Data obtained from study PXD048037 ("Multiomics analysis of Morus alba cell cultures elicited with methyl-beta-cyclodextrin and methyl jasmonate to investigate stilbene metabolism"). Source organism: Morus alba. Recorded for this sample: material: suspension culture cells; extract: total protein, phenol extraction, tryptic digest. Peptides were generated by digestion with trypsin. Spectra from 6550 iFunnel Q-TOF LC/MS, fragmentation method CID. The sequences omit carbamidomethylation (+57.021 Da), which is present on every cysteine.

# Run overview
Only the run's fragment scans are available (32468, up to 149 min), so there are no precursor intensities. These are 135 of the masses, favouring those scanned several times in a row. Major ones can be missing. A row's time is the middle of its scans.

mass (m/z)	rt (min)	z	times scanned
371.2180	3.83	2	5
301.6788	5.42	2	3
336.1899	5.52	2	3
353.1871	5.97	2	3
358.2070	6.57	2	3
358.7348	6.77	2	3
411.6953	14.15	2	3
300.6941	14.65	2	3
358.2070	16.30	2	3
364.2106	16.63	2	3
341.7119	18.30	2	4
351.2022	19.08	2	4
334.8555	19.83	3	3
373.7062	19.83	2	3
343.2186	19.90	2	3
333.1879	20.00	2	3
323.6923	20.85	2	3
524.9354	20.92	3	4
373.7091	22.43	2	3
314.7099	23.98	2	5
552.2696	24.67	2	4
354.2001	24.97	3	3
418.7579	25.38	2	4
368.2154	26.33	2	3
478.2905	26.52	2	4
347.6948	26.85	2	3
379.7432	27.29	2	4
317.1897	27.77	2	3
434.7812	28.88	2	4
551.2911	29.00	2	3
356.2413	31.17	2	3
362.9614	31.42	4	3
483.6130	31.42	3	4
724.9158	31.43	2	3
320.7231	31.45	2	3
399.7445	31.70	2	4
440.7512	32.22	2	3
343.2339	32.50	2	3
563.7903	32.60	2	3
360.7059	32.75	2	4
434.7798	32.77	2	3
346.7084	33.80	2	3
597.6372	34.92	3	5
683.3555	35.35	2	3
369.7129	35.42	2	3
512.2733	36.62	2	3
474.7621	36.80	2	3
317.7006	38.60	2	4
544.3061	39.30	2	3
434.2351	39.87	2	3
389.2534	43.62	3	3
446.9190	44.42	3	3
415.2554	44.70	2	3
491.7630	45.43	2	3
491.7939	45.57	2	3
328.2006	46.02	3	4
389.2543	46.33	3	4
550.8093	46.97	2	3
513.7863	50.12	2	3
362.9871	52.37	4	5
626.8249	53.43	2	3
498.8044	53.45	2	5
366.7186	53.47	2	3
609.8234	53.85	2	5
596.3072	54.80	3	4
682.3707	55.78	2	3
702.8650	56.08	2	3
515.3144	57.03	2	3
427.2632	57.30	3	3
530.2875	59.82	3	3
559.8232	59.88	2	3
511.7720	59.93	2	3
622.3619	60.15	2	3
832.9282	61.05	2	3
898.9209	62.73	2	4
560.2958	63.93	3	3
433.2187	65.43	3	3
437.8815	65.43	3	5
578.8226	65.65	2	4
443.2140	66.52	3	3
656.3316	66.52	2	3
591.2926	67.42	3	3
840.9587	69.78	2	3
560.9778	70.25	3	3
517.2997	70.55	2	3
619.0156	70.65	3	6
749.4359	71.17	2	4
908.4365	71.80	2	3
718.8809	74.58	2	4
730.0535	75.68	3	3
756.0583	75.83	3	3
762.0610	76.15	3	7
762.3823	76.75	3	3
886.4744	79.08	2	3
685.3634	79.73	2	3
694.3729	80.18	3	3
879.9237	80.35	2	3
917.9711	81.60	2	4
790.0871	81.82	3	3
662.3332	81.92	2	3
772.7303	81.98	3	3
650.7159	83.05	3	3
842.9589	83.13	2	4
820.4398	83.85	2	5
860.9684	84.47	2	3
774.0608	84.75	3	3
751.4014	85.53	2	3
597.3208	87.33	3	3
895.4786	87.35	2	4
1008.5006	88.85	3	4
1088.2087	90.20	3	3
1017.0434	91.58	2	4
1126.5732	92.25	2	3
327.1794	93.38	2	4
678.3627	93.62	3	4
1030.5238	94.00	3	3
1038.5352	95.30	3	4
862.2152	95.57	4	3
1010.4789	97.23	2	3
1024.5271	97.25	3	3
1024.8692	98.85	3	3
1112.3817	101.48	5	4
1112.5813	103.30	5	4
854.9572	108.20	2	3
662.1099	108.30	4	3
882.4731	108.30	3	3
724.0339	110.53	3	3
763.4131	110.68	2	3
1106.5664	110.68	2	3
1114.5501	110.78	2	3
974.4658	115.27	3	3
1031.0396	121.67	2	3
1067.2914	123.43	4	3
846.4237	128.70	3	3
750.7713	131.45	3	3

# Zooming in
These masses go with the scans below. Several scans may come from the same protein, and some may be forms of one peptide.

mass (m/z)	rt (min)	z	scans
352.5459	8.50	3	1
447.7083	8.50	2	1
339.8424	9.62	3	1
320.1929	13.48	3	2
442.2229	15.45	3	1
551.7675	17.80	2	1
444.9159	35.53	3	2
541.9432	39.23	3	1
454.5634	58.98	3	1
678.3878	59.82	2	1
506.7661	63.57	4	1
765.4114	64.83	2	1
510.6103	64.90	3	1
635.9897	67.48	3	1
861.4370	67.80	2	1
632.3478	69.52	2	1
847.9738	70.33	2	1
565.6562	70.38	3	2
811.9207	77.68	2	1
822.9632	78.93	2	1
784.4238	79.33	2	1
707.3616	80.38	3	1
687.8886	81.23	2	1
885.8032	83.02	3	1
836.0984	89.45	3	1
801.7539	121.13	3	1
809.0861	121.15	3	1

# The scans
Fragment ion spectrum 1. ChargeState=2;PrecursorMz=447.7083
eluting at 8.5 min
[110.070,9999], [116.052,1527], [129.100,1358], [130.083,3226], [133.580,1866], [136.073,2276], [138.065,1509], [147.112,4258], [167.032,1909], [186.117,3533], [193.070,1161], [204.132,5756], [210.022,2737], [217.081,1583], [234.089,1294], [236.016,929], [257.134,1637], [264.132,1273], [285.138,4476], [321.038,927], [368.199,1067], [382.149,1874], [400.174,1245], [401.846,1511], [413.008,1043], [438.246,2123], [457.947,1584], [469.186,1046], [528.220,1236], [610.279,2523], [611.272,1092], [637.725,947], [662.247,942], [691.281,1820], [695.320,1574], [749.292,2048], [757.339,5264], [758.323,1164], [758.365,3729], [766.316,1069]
Fragment annotation: 147.112 y(1), 204.132 y(2), 610.279 y(5), 757.339 y(6), 285.138 b(2), 528.220 b(4), 691.281 b(5), 129.100 y(1)-H2O, 130.083 y(1)-NH3, 382.149 b(3)-H2O, 257.134 a(2), 110.070 Imm-H, 136.073 Imm-Y
Top candidate: HFDQYGK
ID confidence: confident
Protein: Arginine/serine-rich-splicing factor RSP40 (L484_015733, W9S7E2, Morus notabilis)

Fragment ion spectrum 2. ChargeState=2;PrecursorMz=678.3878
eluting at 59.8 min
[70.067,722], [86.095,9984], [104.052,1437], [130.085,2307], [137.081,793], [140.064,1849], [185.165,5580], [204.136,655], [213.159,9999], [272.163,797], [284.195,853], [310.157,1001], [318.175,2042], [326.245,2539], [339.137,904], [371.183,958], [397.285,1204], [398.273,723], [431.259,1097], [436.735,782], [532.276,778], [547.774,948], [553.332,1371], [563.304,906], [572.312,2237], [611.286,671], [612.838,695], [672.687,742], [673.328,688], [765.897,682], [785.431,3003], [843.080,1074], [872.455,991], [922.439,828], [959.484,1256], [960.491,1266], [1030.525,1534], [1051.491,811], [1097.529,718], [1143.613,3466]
Fragment annotation: 204.136 y(2), 318.175 y(3), 431.259 y(4), 785.431 y(7), 872.455 y(8), 436.735 y(8)^2, 959.484 y(9), 1030.525 y(10), 1143.613 y(11), 572.312 y(11)^2, 213.159 b(2), 326.245 b(3), 397.285 b(4), 130.085 y(1)-NH3, 563.304 y(11)-H2O^2, 612.838 y(12)-H2O^2, 553.332 b(6)-H2O, 185.165 a(2), 284.195 int VLA, 70.067 Imm-P, 86.095 Imm-L/I, 960.491 y(9) 13C
Top candidate: IVLASSPAWINGK
ID confidence: confident
Protein: L-ascorbate oxidase-like protein (L484_013221, W9SSL4, Morus notabilis)

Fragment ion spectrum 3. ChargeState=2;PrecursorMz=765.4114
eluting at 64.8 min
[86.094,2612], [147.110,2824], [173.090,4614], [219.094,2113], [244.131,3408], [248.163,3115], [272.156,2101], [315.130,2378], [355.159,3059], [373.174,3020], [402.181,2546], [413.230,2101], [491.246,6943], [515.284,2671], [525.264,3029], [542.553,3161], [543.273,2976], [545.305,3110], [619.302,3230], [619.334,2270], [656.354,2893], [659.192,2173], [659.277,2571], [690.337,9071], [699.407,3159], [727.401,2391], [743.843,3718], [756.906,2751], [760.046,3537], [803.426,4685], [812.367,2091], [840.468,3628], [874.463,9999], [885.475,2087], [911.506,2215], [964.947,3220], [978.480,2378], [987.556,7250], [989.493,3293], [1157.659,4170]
Fragment annotation: 147.110 y(1), 248.163 y(2), 491.246 y(4), 619.302 y(5), 690.337 y(6), 803.426 y(7), 874.463 y(8), 987.556 y(9), 1157.659 y(11), 173.090 b(2), 244.131 b(3), 373.174 b(4), 543.273 b(6), 656.354 b(7), 727.401 b(8), 840.468 b(9), 911.506 b(10), 355.159 b(4)-H2O, 525.264 b(6)-H2O, 515.284 a(6), 699.407 a(8), 756.906 prec-NH3^2, 86.094 Imm-L/I
Top candidate: TAAEGLLALAQNETK
ID confidence: confident
Protein: Elongation factor Ts, mitochondrial (EFTS, W9S906, Morus notabilis)

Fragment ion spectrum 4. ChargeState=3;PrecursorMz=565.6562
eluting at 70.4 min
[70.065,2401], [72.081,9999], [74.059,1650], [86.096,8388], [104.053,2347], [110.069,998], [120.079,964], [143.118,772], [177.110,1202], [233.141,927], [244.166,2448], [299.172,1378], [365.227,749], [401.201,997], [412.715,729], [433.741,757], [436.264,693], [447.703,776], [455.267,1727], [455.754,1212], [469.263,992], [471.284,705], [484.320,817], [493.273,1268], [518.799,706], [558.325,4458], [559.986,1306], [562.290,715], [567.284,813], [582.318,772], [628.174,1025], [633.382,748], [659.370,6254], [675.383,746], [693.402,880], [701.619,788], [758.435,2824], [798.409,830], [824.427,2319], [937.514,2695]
Fragment annotation: 74.059 y(1)^2, 244.166 y(2), 471.284 y(4), 558.325 y(5), 659.370 y(6), 758.435 y(7), 436.264 y(8)^2, 493.273 b(4), 693.402 b(6), 824.427 b(7), 412.715 b(7)^2, 937.514 b(8), 469.263 b(8)^2, 518.799 b(9)^2, 562.290 b(5)-H2O, 675.383 b(6)-H2O, 559.986 prec-NH3^3, 70.065 Imm-P, 72.081 Imm-V, 86.096 Imm-L/I, 104.053 Imm-M, 110.069 Imm-H
Top candidate: LLHESLMLVTSLNPK
ID confidence: confident
Protein: fumarate hydratase (L484_007482, W9RTY2, Morus notabilis)

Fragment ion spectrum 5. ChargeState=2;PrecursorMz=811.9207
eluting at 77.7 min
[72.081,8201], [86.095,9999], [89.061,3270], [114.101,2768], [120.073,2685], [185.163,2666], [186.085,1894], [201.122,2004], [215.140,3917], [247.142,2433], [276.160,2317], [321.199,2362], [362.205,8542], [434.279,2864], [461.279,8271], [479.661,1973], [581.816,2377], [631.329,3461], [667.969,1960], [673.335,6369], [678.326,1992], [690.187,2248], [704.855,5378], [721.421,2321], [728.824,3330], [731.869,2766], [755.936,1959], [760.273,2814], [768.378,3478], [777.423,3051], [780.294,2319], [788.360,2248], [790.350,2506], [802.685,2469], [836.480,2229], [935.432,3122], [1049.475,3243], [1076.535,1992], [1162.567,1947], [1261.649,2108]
Fragment annotation: 673.335 y(5), 788.360 y(6), 935.432 y(7), 1049.475 y(8), 1162.567 y(9), 1261.649 y(10), 631.329 y(10)^2, 704.855 y(11)^2, 215.140 b(2), 362.205 b(3), 461.279 b(4), 247.142 int FV, 72.081 Imm-V, 86.095 Imm-L/I
Top candidate: TLFVINFDPYHTR
ID confidence: confident
Protein: Arginine/serine-rich-splicing factor RSP40 (L484_015733, W9S7E2, Morus notabilis)

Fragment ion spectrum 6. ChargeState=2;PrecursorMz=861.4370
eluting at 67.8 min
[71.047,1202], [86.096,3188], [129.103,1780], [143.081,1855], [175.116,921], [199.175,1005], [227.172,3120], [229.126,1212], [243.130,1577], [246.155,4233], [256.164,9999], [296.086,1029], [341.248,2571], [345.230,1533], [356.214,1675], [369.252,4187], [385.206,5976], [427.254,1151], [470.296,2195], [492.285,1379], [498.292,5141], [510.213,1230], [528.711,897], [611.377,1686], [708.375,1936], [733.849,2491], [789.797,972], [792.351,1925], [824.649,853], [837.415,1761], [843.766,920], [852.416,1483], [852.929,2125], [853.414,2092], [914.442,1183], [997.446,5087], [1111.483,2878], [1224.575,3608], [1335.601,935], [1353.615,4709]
Fragment annotation: 175.116 y(1), 246.155 y(2), 345.230 y(3), 492.285 y(4), 708.375 y(6), 837.415 y(7), 997.446 y(8), 1111.483 y(9), 1224.575 y(10), 1353.615 y(11), 733.849 y(12)^2, 143.081 b(2), 256.164 b(3), 369.252 b(4), 498.292 b(5), 611.377 b(6), 229.126 y(2)-NH3, 1335.601 y(11)-H2O, 470.296 a(5), 852.416 prec-H2O^2, 852.929 prec-NH3^2, 427.254 int ALIE, 86.096 Imm-L/I
Top candidate: AALIELNCETDFVAR
ID confidence: probable
Protein: Elongation factor Ts, mitochondrial (EFTS, W9S906, Morus notabilis)

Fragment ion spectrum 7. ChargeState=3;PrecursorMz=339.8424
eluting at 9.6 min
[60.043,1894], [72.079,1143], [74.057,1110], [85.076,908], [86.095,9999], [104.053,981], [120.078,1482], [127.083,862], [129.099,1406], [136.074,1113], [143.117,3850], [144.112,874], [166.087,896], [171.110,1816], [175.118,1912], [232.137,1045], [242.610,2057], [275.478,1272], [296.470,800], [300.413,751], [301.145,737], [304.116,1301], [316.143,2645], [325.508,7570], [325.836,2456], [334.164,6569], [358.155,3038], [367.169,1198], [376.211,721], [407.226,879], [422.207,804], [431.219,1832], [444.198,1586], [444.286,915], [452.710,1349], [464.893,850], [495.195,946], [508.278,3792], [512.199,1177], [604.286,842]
Fragment annotation: 175.118 y(1), 604.286 y(4), 452.710 y(7)^2, 422.207 b(7)^2, 358.155 y(5)-NH3^2, 444.198 y(7)-NH3^2, 334.164 prec-NH3^3, 86.095 Imm-L/I, 136.074 Imm-Y
Top candidate: ITAQEHYR
ID confidence: probable
Protein: a variant or close relative of acetyl-CoA carboxytransferase (L484_023614, W9RPK5, Morus notabilis)

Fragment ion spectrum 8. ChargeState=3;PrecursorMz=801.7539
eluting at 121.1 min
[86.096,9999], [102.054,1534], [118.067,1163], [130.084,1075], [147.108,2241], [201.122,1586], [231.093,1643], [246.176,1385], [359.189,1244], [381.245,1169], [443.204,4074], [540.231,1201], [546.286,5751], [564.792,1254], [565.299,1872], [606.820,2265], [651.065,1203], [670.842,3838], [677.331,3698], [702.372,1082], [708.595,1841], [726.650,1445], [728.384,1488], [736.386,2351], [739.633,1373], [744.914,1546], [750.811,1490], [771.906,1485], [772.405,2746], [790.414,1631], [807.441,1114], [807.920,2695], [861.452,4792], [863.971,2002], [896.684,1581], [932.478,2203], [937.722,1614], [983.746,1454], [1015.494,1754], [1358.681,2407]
Fragment annotation: 546.286 y(5), 677.331 y(6), 790.414 y(7), 861.452 y(8), 932.478 y(9), 201.122 b(2), 702.372 b(7), 1015.494 b(10), 1358.681 b(13), 130.084 y(1)-NH3, 772.405 y(7)-H2O, 86.096 Imm-L/I, 102.054 Imm-E
Top candidate: LSGETTIQNAITELAAIMGENVK
ID confidence: probable
Protein: Elongation factor Ts, mitochondrial (EFTS, W9S906, Morus notabilis)

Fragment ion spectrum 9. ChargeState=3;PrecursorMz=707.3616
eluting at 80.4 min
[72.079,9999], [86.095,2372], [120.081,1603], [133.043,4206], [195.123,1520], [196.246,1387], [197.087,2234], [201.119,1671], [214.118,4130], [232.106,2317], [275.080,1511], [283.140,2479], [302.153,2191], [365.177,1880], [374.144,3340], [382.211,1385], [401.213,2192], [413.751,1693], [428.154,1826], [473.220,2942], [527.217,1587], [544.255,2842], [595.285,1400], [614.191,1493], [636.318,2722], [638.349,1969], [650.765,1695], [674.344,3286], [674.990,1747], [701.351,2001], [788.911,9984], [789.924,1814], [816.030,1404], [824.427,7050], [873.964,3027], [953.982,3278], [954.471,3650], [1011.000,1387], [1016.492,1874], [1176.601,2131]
Fragment annotation: 1176.601 y(10), 638.349 y(11)^2, 788.911 y(14)^2, 824.427 y(15)^2, 873.964 y(16)^2, 953.982 y(17)^2, 636.318 y(17)^3, 1011.000 y(18)^2, 214.118 b(2), 374.144 b(3), 473.220 b(4), 544.255 b(5), 701.351 prec-H2O^3, 275.080 int NC, 72.079 Imm-V, 86.095 Imm-L/I, 120.081 Imm-F, 133.043 Imm-C(cam)
Top candidate: VNCVAPGFVPTHFADFITK
ID confidence: probable
Protein: Dehydrogenase/reductase SDR family member 4 (L484_013612, W9QX41, Morus notabilis)

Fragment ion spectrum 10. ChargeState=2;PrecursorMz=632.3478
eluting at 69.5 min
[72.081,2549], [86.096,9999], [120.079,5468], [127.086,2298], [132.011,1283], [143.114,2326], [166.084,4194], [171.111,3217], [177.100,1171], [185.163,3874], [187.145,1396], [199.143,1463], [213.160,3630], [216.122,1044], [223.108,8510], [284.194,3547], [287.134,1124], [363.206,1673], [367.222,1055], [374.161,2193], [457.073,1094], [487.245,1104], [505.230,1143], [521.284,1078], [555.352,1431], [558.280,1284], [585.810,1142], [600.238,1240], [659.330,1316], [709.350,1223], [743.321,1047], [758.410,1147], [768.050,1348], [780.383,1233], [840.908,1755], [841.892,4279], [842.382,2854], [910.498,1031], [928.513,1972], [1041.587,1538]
Fragment annotation: 166.084 y(1), 223.108 y(2), 709.350 y(7), 780.383 y(8), 171.111 b(2), 284.194 b(3), 555.352 b(6), 928.513 b(10), 1041.587 b(11), 910.498 b(10)-H2O, 185.163 int IV-CO, 213.160 int IV, 287.134 int TQG, 72.081 Imm-V, 86.096 Imm-L/I, 120.079 Imm-F
Top candidate: VAIVTASTQGIGF
ID confidence: confident
Protein: Dehydrogenase/reductase SDR family member 4 (L484_013612, W9QX41, Morus notabilis)

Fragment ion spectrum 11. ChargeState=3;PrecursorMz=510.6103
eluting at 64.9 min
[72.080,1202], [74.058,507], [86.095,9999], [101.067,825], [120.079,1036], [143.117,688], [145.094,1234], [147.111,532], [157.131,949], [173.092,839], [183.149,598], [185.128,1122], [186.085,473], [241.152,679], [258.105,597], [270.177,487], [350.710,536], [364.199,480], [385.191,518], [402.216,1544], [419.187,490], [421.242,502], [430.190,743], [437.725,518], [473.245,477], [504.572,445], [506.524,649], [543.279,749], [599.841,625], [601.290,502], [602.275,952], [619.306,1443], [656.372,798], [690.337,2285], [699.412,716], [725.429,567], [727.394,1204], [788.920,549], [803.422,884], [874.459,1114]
The same neutral mass as scan 3, at another charge and at about the same time. Shared peaks include that scan's b(2), b(6), b(8), y(1), y(5), y(6), y(7) and y(8).
Fragment annotation: 147.111 y(1), 619.306 y(5), 690.337 y(6), 803.422 y(7), 402.216 y(7)^2, 874.459 y(8), 173.092 b(2), 430.190 b(5), 543.279 b(6), 656.372 b(7), 727.394 b(8), 601.290 y(5)-H2O, 602.275 y(5)-NH3, 145.094 a(2), 185.128 int LA, 258.105 int AEG, 86.095 Imm-L/I
Top candidate: TAAEGLLALAQNETK
ID confidence: confident
Protein: Elongation factor Ts, mitochondrial (EFTS, W9S906, Morus notabilis)

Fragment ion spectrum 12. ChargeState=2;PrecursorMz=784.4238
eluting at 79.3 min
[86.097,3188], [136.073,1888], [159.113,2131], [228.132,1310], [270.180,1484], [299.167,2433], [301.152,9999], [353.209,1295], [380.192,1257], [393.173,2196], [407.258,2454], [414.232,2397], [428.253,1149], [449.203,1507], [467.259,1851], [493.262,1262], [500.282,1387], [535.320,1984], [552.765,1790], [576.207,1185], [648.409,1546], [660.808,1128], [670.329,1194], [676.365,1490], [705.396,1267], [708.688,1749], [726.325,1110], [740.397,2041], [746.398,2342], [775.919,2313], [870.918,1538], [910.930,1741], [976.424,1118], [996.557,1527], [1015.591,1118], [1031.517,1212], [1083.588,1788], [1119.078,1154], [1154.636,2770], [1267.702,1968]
Fragment annotation: 407.258 y(3), 535.320 y(4), 648.409 y(5), 996.557 y(8), 1083.588 y(9), 1154.636 y(10), 1267.702 y(11), 301.152 b(3), 414.232 b(4), 467.259 b(5)-H2O, 159.113 a(2), 775.919 prec-NH3^2, 86.097 Imm-L/I, 136.073 Imm-Y
Top candidate: SVNLASNAYLQFLK
ID confidence: probable
Protein: ABC transporter A family member 7 (L484_006120, W9RR94, Morus notabilis)

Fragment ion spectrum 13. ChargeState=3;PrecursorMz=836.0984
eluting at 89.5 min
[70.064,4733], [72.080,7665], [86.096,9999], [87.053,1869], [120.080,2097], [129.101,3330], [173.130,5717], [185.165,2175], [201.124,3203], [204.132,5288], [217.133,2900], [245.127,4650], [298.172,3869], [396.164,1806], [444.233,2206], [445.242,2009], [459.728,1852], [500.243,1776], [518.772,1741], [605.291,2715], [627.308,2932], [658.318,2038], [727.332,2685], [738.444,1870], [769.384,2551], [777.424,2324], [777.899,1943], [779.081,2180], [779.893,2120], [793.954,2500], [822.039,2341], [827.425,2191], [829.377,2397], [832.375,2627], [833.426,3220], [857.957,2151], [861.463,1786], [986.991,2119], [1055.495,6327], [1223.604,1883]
Fragment annotation: 204.132 y(2), 605.291 y(6), 1055.495 y(10), 727.332 y(14)^2, 769.384 y(22)^3, 201.124 b(2), 298.172 b(3), 445.242 b(4), 827.425 b(8), 129.101 y(1)-H2O, 173.130 a(2), 217.133 int PF-CO, 245.127 int PF, 627.308 int PFPDGI, 70.064 Imm-P, 72.080 Imm-V, 86.096 Imm-L/I, 120.080 Imm-F
Top candidate: SLPFPDGILINGQVTTTFTGDQGK
ID confidence: probable
Protein: L-ascorbate oxidase-like protein (L484_013221, W9SSL4, Morus notabilis)

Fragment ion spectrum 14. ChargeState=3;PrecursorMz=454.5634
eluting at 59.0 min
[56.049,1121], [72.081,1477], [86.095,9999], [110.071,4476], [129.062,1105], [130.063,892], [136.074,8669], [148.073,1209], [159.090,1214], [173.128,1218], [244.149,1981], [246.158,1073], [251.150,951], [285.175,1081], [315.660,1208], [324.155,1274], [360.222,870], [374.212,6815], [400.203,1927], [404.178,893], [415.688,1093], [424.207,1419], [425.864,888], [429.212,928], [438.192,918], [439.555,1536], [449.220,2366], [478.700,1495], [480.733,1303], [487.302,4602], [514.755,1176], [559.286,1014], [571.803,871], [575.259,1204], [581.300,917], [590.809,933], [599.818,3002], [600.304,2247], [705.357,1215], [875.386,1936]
Fragment annotation: 246.158 y(2), 374.212 y(3), 487.302 y(4), 244.149 y(4)^2, 514.755 y(8)^2, 599.818 y(10)^2, 875.386 b(7), 438.192 b(7)^2, 590.809 y(10)-H2O^2, 251.150 int LH, 86.095 Imm-L/I, 110.071 Imm-H, 136.074 Imm-Y, 159.090 Imm-W
Top candidate: YGLHWSMLQAR
ID confidence: confident
Protein: L-ascorbate oxidase-like protein (L484_013221, W9SSL4, Morus notabilis)

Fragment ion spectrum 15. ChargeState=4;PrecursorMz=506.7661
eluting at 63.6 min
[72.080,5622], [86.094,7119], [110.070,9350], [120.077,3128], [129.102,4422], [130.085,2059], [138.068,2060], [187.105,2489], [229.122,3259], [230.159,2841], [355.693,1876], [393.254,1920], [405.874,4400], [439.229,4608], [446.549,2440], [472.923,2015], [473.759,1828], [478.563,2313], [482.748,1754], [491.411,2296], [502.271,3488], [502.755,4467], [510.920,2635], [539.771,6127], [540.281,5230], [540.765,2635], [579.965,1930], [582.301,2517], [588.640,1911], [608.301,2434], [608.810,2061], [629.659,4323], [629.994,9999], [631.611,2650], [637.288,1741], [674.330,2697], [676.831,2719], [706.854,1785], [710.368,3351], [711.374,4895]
Fragment annotation: 710.368 y(6), 355.693 y(6)^2, 473.759 y(8)^2, 629.659 y(16)^3, 539.771 b(9)^2, 608.301 b(10)^2, 405.874 b(10)^3, 129.102 y(1)-H2O, 130.085 y(1)-NH3, 502.271 int RPTF, 72.080 Imm-V, 86.094 Imm-L/I, 110.070 Imm-H
Top candidate: HPNRPTFLDHVFSITDK
ID confidence: probable
Protein: acetyl-CoA carboxytransferase (L484_023614, W9RPK5, Morus notabilis)

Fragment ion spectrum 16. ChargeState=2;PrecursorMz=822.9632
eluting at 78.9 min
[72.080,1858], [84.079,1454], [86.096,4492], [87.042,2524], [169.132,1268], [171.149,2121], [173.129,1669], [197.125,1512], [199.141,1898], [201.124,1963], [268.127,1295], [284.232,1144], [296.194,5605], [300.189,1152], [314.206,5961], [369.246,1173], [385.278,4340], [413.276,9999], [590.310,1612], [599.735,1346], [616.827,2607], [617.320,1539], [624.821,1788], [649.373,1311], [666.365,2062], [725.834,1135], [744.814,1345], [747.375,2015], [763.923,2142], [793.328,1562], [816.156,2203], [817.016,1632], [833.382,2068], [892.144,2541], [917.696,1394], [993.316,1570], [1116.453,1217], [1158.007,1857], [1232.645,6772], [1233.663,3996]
Fragment annotation: 1232.645 y(11), 616.827 y(11)^2, 666.365 y(12)^2, 314.206 b(3), 413.276 b(4), 197.125 b(2)-H2O, 296.194 b(3)-H2O, 385.278 a(4), 173.129 int TV-CO, 201.124 int TV, 300.189 int TVV, 72.080 Imm-V, 86.096 Imm-L/I
Top candidate: ITVVPSTWLASETLK
ID confidence: possible
Protein: Carbamoyl phosphate synthase small chain, chloroplastic (L484_018379, W9QRH7, Morus notabilis), if the peptide is right

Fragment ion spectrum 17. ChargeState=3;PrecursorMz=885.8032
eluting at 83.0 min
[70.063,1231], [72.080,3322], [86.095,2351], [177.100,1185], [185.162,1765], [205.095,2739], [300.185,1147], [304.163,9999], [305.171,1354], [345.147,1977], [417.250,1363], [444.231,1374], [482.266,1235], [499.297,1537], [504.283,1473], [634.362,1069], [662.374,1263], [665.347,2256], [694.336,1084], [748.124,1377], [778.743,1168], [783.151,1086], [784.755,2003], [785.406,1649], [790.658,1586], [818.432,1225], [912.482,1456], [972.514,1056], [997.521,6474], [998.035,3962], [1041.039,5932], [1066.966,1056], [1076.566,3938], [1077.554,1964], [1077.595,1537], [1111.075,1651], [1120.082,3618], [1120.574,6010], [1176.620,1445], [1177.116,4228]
Fragment annotation: 499.297 y(5), 912.482 y(9), 997.521 y(19)^2, 1041.039 y(20)^2, 1076.566 y(21)^2, 1120.082 y(22)^2, 1176.620 y(23)^2, 205.095 b(2), 304.163 b(3), 417.250 b(4), 504.283 b(5), 482.266 y(5)-NH3, 1111.075 y(22)-H2O^2, 177.100 a(2), 70.063 Imm-P, 72.080 Imm-V, 86.095 Imm-L/I, 1120.574 y(22)^2 13C
Top candidate: GFVISASPNGVLSTYLHTSPQPGLGR
ID confidence: probable
Protein: Elongation factor Ts, mitochondrial (EFTS, W9S906, Morus notabilis)

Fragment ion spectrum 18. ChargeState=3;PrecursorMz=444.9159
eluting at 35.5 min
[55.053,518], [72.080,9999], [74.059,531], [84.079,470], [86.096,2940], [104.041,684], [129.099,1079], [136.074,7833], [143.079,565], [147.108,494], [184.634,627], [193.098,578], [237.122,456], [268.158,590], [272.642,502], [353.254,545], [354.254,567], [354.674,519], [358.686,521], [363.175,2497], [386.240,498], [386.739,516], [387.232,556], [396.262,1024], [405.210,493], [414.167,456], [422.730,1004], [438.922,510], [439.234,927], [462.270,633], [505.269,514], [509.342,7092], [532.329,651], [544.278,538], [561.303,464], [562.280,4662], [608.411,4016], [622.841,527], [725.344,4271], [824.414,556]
Fragment annotation: no ion series assigned
Top candidate: none found

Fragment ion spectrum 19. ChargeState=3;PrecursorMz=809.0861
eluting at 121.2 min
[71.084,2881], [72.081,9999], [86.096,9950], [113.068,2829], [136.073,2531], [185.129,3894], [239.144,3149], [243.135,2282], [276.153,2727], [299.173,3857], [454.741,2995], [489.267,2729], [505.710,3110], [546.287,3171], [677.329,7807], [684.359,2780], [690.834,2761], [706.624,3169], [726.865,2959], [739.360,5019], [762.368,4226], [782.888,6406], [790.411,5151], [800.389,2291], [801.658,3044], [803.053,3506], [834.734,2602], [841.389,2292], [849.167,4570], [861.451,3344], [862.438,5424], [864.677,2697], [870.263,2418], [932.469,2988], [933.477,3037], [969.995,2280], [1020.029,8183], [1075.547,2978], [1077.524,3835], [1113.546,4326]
Fragment annotation: 489.267 y(4), 546.287 y(5), 677.329 y(6), 790.411 y(7), 861.451 y(8), 862.438 y(16)^2, 1020.029 y(19)^2, 1075.547 y(20)-H2O^2, 684.359 b(7)-H2O, 185.129 int AI, 299.173 int NAI, 72.081 Imm-V, 86.096 Imm-L/I
Top candidate: LSGETTIQNAITELAAIMGENVK with a sodium ion in place of a proton (+21.982 Da); the site is not settled
ID confidence: possible
Protein: Elongation factor Ts, mitochondrial (EFTS, W9S906, Morus notabilis), if the peptide is right

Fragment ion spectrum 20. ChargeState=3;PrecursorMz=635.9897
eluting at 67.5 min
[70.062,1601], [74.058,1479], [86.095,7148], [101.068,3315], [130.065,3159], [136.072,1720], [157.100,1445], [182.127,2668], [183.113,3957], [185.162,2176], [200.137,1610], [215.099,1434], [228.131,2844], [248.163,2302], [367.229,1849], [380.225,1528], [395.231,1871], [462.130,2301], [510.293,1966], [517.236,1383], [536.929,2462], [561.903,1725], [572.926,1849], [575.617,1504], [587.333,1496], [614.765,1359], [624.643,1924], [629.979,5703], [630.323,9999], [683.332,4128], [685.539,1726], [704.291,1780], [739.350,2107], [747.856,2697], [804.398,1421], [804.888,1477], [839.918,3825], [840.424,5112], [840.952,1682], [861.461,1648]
Fragment annotation: 248.163 y(2), 683.332 y(11)^2, 747.856 y(12)^2, 804.398 y(13)^2, 839.918 y(14)^2, 228.131 b(2), 739.350 y(12)-NH3^2, 395.231 b(4)-NH3, 200.137 a(2), 629.979 prec-H2O^3, 630.323 prec-NH3^3, 86.095 Imm-L/I, 840.424 y(14)^2 13C
Top candidate: QVAIEGLYQHDAFWTK
ID confidence: probable
Protein: Uncharacterized protein (L484_013552, W9QPA0, Morus notabilis)

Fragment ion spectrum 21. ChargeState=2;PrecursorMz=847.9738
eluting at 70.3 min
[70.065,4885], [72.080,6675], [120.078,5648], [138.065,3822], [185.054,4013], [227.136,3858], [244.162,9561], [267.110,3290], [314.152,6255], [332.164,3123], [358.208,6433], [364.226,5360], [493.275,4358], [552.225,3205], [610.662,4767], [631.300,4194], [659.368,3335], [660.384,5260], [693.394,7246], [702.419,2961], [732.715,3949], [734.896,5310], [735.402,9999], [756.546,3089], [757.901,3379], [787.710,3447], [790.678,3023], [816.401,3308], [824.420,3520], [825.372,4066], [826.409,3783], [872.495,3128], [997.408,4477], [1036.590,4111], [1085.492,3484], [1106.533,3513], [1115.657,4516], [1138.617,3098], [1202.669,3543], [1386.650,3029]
Same neutral mass as scan 4, at another charge and at about the same time. Recurring here: that scan's b(4), b(6), b(7), y(2) and y(6).
Fragment annotation: 244.162 y(2), 358.208 y(3), 659.368 y(6), 1115.657 y(10), 1202.669 y(11), 734.896 y(13)^2, 493.275 b(4), 693.394 b(6), 824.420 b(7), 1036.590 b(9), 227.136 y(2)-NH3, 660.384 b(12)-H2O^2, 267.110 int HE, 314.152 int SLM-H2O, 332.164 int SLM, 70.065 Imm-P, 72.080 Imm-V
Top candidate: LLHESLMLVTSLNPK
ID confidence: probable
Protein: fumarate hydratase (L484_007482, W9RTY2, Morus notabilis)

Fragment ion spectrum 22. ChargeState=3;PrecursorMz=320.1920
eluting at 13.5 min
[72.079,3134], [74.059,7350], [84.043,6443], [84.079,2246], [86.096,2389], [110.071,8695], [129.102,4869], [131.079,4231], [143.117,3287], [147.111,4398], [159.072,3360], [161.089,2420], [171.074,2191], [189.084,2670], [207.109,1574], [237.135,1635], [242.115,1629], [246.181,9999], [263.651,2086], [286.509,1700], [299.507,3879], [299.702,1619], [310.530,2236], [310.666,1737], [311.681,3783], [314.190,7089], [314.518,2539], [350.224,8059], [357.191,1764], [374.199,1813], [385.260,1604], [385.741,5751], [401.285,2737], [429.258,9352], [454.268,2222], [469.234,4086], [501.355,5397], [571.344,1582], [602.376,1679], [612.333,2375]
Fragment annotation: 147.111 y(1), 74.059 y(1)^2, 246.181 y(2), 602.376 y(5), 350.224 y(6)^2, 385.741 y(7)^2, 429.258 y(8)^2, 189.084 b(2), 357.191 b(7)^2, 129.102 y(1)-H2O, 171.074 b(2)-H2O, 242.115 b(3)-H2O, 161.089 a(2), 314.190 prec-H2O^3, 314.518 prec-NH3^3, 72.079 Imm-V, 84.079 Imm-K-NH3, 86.096 Imm-L/I
Top candidate: TSAPIKDVK
ID confidence: confident
Protein: Elongation factor Ts, mitochondrial (EFTS, W9S906, Morus notabilis)

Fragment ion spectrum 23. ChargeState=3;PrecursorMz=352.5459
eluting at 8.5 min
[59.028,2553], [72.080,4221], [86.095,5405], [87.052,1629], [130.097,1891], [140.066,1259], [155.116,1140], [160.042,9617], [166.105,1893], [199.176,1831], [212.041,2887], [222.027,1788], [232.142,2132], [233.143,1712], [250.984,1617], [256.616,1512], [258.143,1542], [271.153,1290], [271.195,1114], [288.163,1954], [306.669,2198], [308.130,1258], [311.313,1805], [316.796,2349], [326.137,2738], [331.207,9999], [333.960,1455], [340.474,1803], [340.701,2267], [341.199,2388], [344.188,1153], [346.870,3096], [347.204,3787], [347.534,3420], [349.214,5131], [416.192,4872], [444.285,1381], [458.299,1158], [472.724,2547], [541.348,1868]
Fragment annotation: 232.142 y(2), 331.207 y(3), 166.105 y(3)^2, 444.285 y(4), 541.348 y(5), 258.143 b(4)^2, 306.669 b(5)^2, 346.870 prec-NH3^3, 72.080 Imm-V, 86.095 Imm-L/I, 347.204 prec-NH3^3 13C
Top candidate: KKEEPIVGR
ID confidence: probable
Protein: acetyl-CoA carboxytransferase (L484_023614, W9RPK5, Morus notabilis)

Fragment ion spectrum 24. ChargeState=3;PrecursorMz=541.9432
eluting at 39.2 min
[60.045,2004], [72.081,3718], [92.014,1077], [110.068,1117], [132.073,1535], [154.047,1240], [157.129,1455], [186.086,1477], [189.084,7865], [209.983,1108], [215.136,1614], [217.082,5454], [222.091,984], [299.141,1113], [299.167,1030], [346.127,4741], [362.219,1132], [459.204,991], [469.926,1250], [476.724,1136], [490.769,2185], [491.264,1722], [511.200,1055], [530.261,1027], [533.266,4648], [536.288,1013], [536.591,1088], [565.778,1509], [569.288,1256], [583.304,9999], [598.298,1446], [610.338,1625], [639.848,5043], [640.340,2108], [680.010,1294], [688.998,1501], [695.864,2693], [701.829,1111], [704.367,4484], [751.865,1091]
Fragment annotation: 610.338 y(5), 362.219 y(6)^2, 490.769 y(9)^2, 583.304 y(11)^2, 639.848 y(12)^2, 704.367 y(13)^2, 217.082 b(2), 346.127 b(3), 459.204 b(4), 695.864 y(13)-NH3^2, 60.045 a(1), 189.084 a(2), 186.086 int GQ
Top candidate: SEELGQGEAIAHNLR
ID confidence: probable
Protein: acetyl-CoA carboxytransferase (L484_023614, W9RPK5, Morus notabilis)

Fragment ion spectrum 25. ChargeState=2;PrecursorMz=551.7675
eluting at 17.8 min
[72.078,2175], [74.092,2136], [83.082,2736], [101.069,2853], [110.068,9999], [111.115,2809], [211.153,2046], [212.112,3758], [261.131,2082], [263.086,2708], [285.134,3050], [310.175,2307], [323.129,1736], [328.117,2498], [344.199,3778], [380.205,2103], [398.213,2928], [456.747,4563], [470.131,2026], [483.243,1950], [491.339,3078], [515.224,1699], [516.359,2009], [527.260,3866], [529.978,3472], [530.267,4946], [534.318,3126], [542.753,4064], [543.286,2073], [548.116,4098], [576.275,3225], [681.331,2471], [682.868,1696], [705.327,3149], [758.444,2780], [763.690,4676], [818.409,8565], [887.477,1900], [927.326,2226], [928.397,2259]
Fragment annotation: 576.275 y(5), 705.327 y(6), 818.409 y(7), 483.243 y(8)^2, 285.134 b(2), 398.213 b(3), 527.260 b(4), 380.205 b(3)-H2O, 542.753 prec-H2O^2
Top candidate: HFLEQGTDR
ID confidence: confident
Protein: Uncharacterized protein (L484_013084, W9RQ59, Morus notabilis)

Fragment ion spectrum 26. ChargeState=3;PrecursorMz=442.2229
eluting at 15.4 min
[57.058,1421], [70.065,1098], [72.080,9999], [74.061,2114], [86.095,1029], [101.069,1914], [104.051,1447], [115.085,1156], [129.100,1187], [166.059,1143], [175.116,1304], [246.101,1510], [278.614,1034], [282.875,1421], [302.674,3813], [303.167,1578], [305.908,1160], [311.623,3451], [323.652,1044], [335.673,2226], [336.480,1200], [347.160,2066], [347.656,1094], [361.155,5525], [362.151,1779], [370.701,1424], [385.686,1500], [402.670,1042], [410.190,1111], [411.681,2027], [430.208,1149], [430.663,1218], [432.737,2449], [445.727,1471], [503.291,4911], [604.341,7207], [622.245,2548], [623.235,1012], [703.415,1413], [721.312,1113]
Fragment annotation: 175.116 y(1), 503.291 y(4), 604.341 y(5), 302.674 y(5)^2, 703.415 y(6), 362.151 b(3), 246.101 b(4)^2, 622.245 b(5), 311.623 b(5)^2, 721.312 b(6), 361.155 b(6)^2, 411.681 b(7)^2, 402.670 b(7)-H2O^2, 72.080 Imm-V, 74.061 Imm-T, 86.095 Imm-L/I, 104.051 Imm-M
Top candidate: SHHEMVTSQIR
ID confidence: probable
Protein: Uncharacterized protein (L484_013084, W9RQ59, Morus notabilis)

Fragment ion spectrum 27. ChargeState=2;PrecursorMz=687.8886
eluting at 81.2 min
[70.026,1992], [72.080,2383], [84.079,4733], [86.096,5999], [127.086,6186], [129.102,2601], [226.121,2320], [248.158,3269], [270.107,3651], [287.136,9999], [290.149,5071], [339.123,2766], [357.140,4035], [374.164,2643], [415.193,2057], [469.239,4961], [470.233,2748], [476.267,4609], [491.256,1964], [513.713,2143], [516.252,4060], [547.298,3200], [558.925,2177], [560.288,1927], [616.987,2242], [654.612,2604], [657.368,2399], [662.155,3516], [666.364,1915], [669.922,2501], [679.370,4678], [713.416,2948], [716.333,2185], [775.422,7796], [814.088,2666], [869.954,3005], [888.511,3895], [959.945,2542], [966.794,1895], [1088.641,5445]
Fragment annotation: 248.158 y(2), 476.267 y(4), 775.422 y(6), 888.511 y(7), 1088.641 y(9), 287.136 b(2), 374.164 b(3), 713.416 b(6), 129.102 y(1)-H2O, 270.107 b(2)-NH3, 357.140 b(3)-NH3, 469.239 b(4)-H2O, 679.370 prec-NH3^2, 415.193 int LWD, 84.079 Imm-K-NH3, 86.096 Imm-L/I
Top candidate: DK(carb)SIILWDLTK
ID confidence: probable
Protein: RACK1-like protein (A0A192GQJ1, Morus notabilis)

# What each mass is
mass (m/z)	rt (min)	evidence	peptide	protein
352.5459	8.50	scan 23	KKEEPIVGR	acetyl-CoA carboxytransferase (W9RPK5)
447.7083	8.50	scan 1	HFDQYGK	Arginine/serine-rich-splicing factor RSP40 (W9S7E2)
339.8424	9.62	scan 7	ITAQEHYR	a variant or close relative of acetyl-CoA carboxytransferase (W9RPK5)
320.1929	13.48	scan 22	TSAPIKDVK	EFTS
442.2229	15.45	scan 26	SHHEMVTSQIR	Uncharacterized protein (W9RQ59)
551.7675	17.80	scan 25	HFLEQGTDR	Uncharacterized protein (W9RQ59)
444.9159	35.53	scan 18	not assigned	-
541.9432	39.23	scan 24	SEELGQGEAIAHNLR	acetyl-CoA carboxytransferase (W9RPK5)
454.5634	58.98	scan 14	YGLHWSMLQAR	L-ascorbate oxidase-like protein (W9SSL4)
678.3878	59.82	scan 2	IVLASSPAWINGK	L-ascorbate oxidase-like protein (W9SSL4)
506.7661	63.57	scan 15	HPNRPTFLDHVFSITDK	acetyl-CoA carboxytransferase (W9RPK5)
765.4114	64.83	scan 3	TAAEGLLALAQNETK	EFTS
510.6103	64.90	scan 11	TAAEGLLALAQNETK	EFTS
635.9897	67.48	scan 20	QVAIEGLYQHDAFWTK	Uncharacterized protein (W9QPA0)
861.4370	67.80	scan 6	AALIELNCETDFVAR	EFTS
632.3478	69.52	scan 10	VAIVTASTQGIGF	Dehydrogenase/reductase SDR family member 4 (W9QX41)
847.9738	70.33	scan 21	LLHESLMLVTSLNPK	fumarate hydratase (W9RTY2)
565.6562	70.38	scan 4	LLHESLMLVTSLNPK	fumarate hydratase (W9RTY2)
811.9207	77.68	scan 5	TLFVINFDPYHTR	Arginine/serine-rich-splicing factor RSP40 (W9S7E2)
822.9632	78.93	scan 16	ITVVPSTWLASETLK (uncertain)	Carbamoyl phosphate synthase small chain, chloroplastic (W9QRH7), if the peptide is right
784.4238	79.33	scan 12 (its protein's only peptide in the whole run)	SVNLASNAYLQFLK	ABC transporter A family member 7 (W9RR94) (rests on one peptide)
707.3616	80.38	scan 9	VNCVAPGFVPTHFADFITK	Dehydrogenase/reductase SDR family member 4 (W9QX41)
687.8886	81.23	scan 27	DK(carb)SIILWDLTK	RACK1-like protein (A0A192GQJ1)
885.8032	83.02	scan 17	GFVISASPNGVLSTYLHTSPQPGLGR	EFTS
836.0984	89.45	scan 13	SLPFPDGILINGQVTTTFTGDQGK	L-ascorbate oxidase-like protein (W9SSL4)
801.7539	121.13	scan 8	LSGETTIQNAITELAAIMGENVK	EFTS
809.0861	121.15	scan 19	LSGETTIQNAITELAAIMGENVK and a sodium ion in place of a proton (+21.982 Da), position not fixed by the fragments (only a guess)	EFTS, if the peptide is right

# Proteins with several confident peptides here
- Scans 1 and 5: 2 peptides of Arginine/serine-rich-splicing factor RSP40 (L484_015733, W9S7E2, Morus notabilis). These scans cover residues 272-284 and 291-297 of its 614 residues.
- Scans 2, 13 and 14: 3 peptides of L-ascorbate oxidase-like protein (L484_013221, W9SSL4, Morus notabilis). These scans cover residues 189-212, 313-323 and 353-365 of its 541 residues.
- Scans 3, 6, 8, 11, 17 and 22: 5 peptides of Elongation factor Ts, mitochondrial (EFTS, W9S906, Morus notabilis). These scans cover residues 88-96, 128-157, 205-227 and 231-256 of its 386 residues. Scan 19 may belong here too.
- Scans 7, 15, 23 and 24: 4 peptides of acetyl-CoA carboxytransferase (L484_023614, W9RPK5, Morus notabilis) or of its close relatives.
- Scans 9 and 10: 2 peptides of Dehydrogenase/reductase SDR family member 4 (L484_013612, W9QX41, Morus notabilis). These scans cover residues 14-26 and 184-202 of its 255 residues.
- Scans 25 and 26: 2 peptides of Uncharacterized protein (L484_013084, W9RQ59, Morus notabilis). These scans cover residues 398-406 and 454-464 of its 651 residues.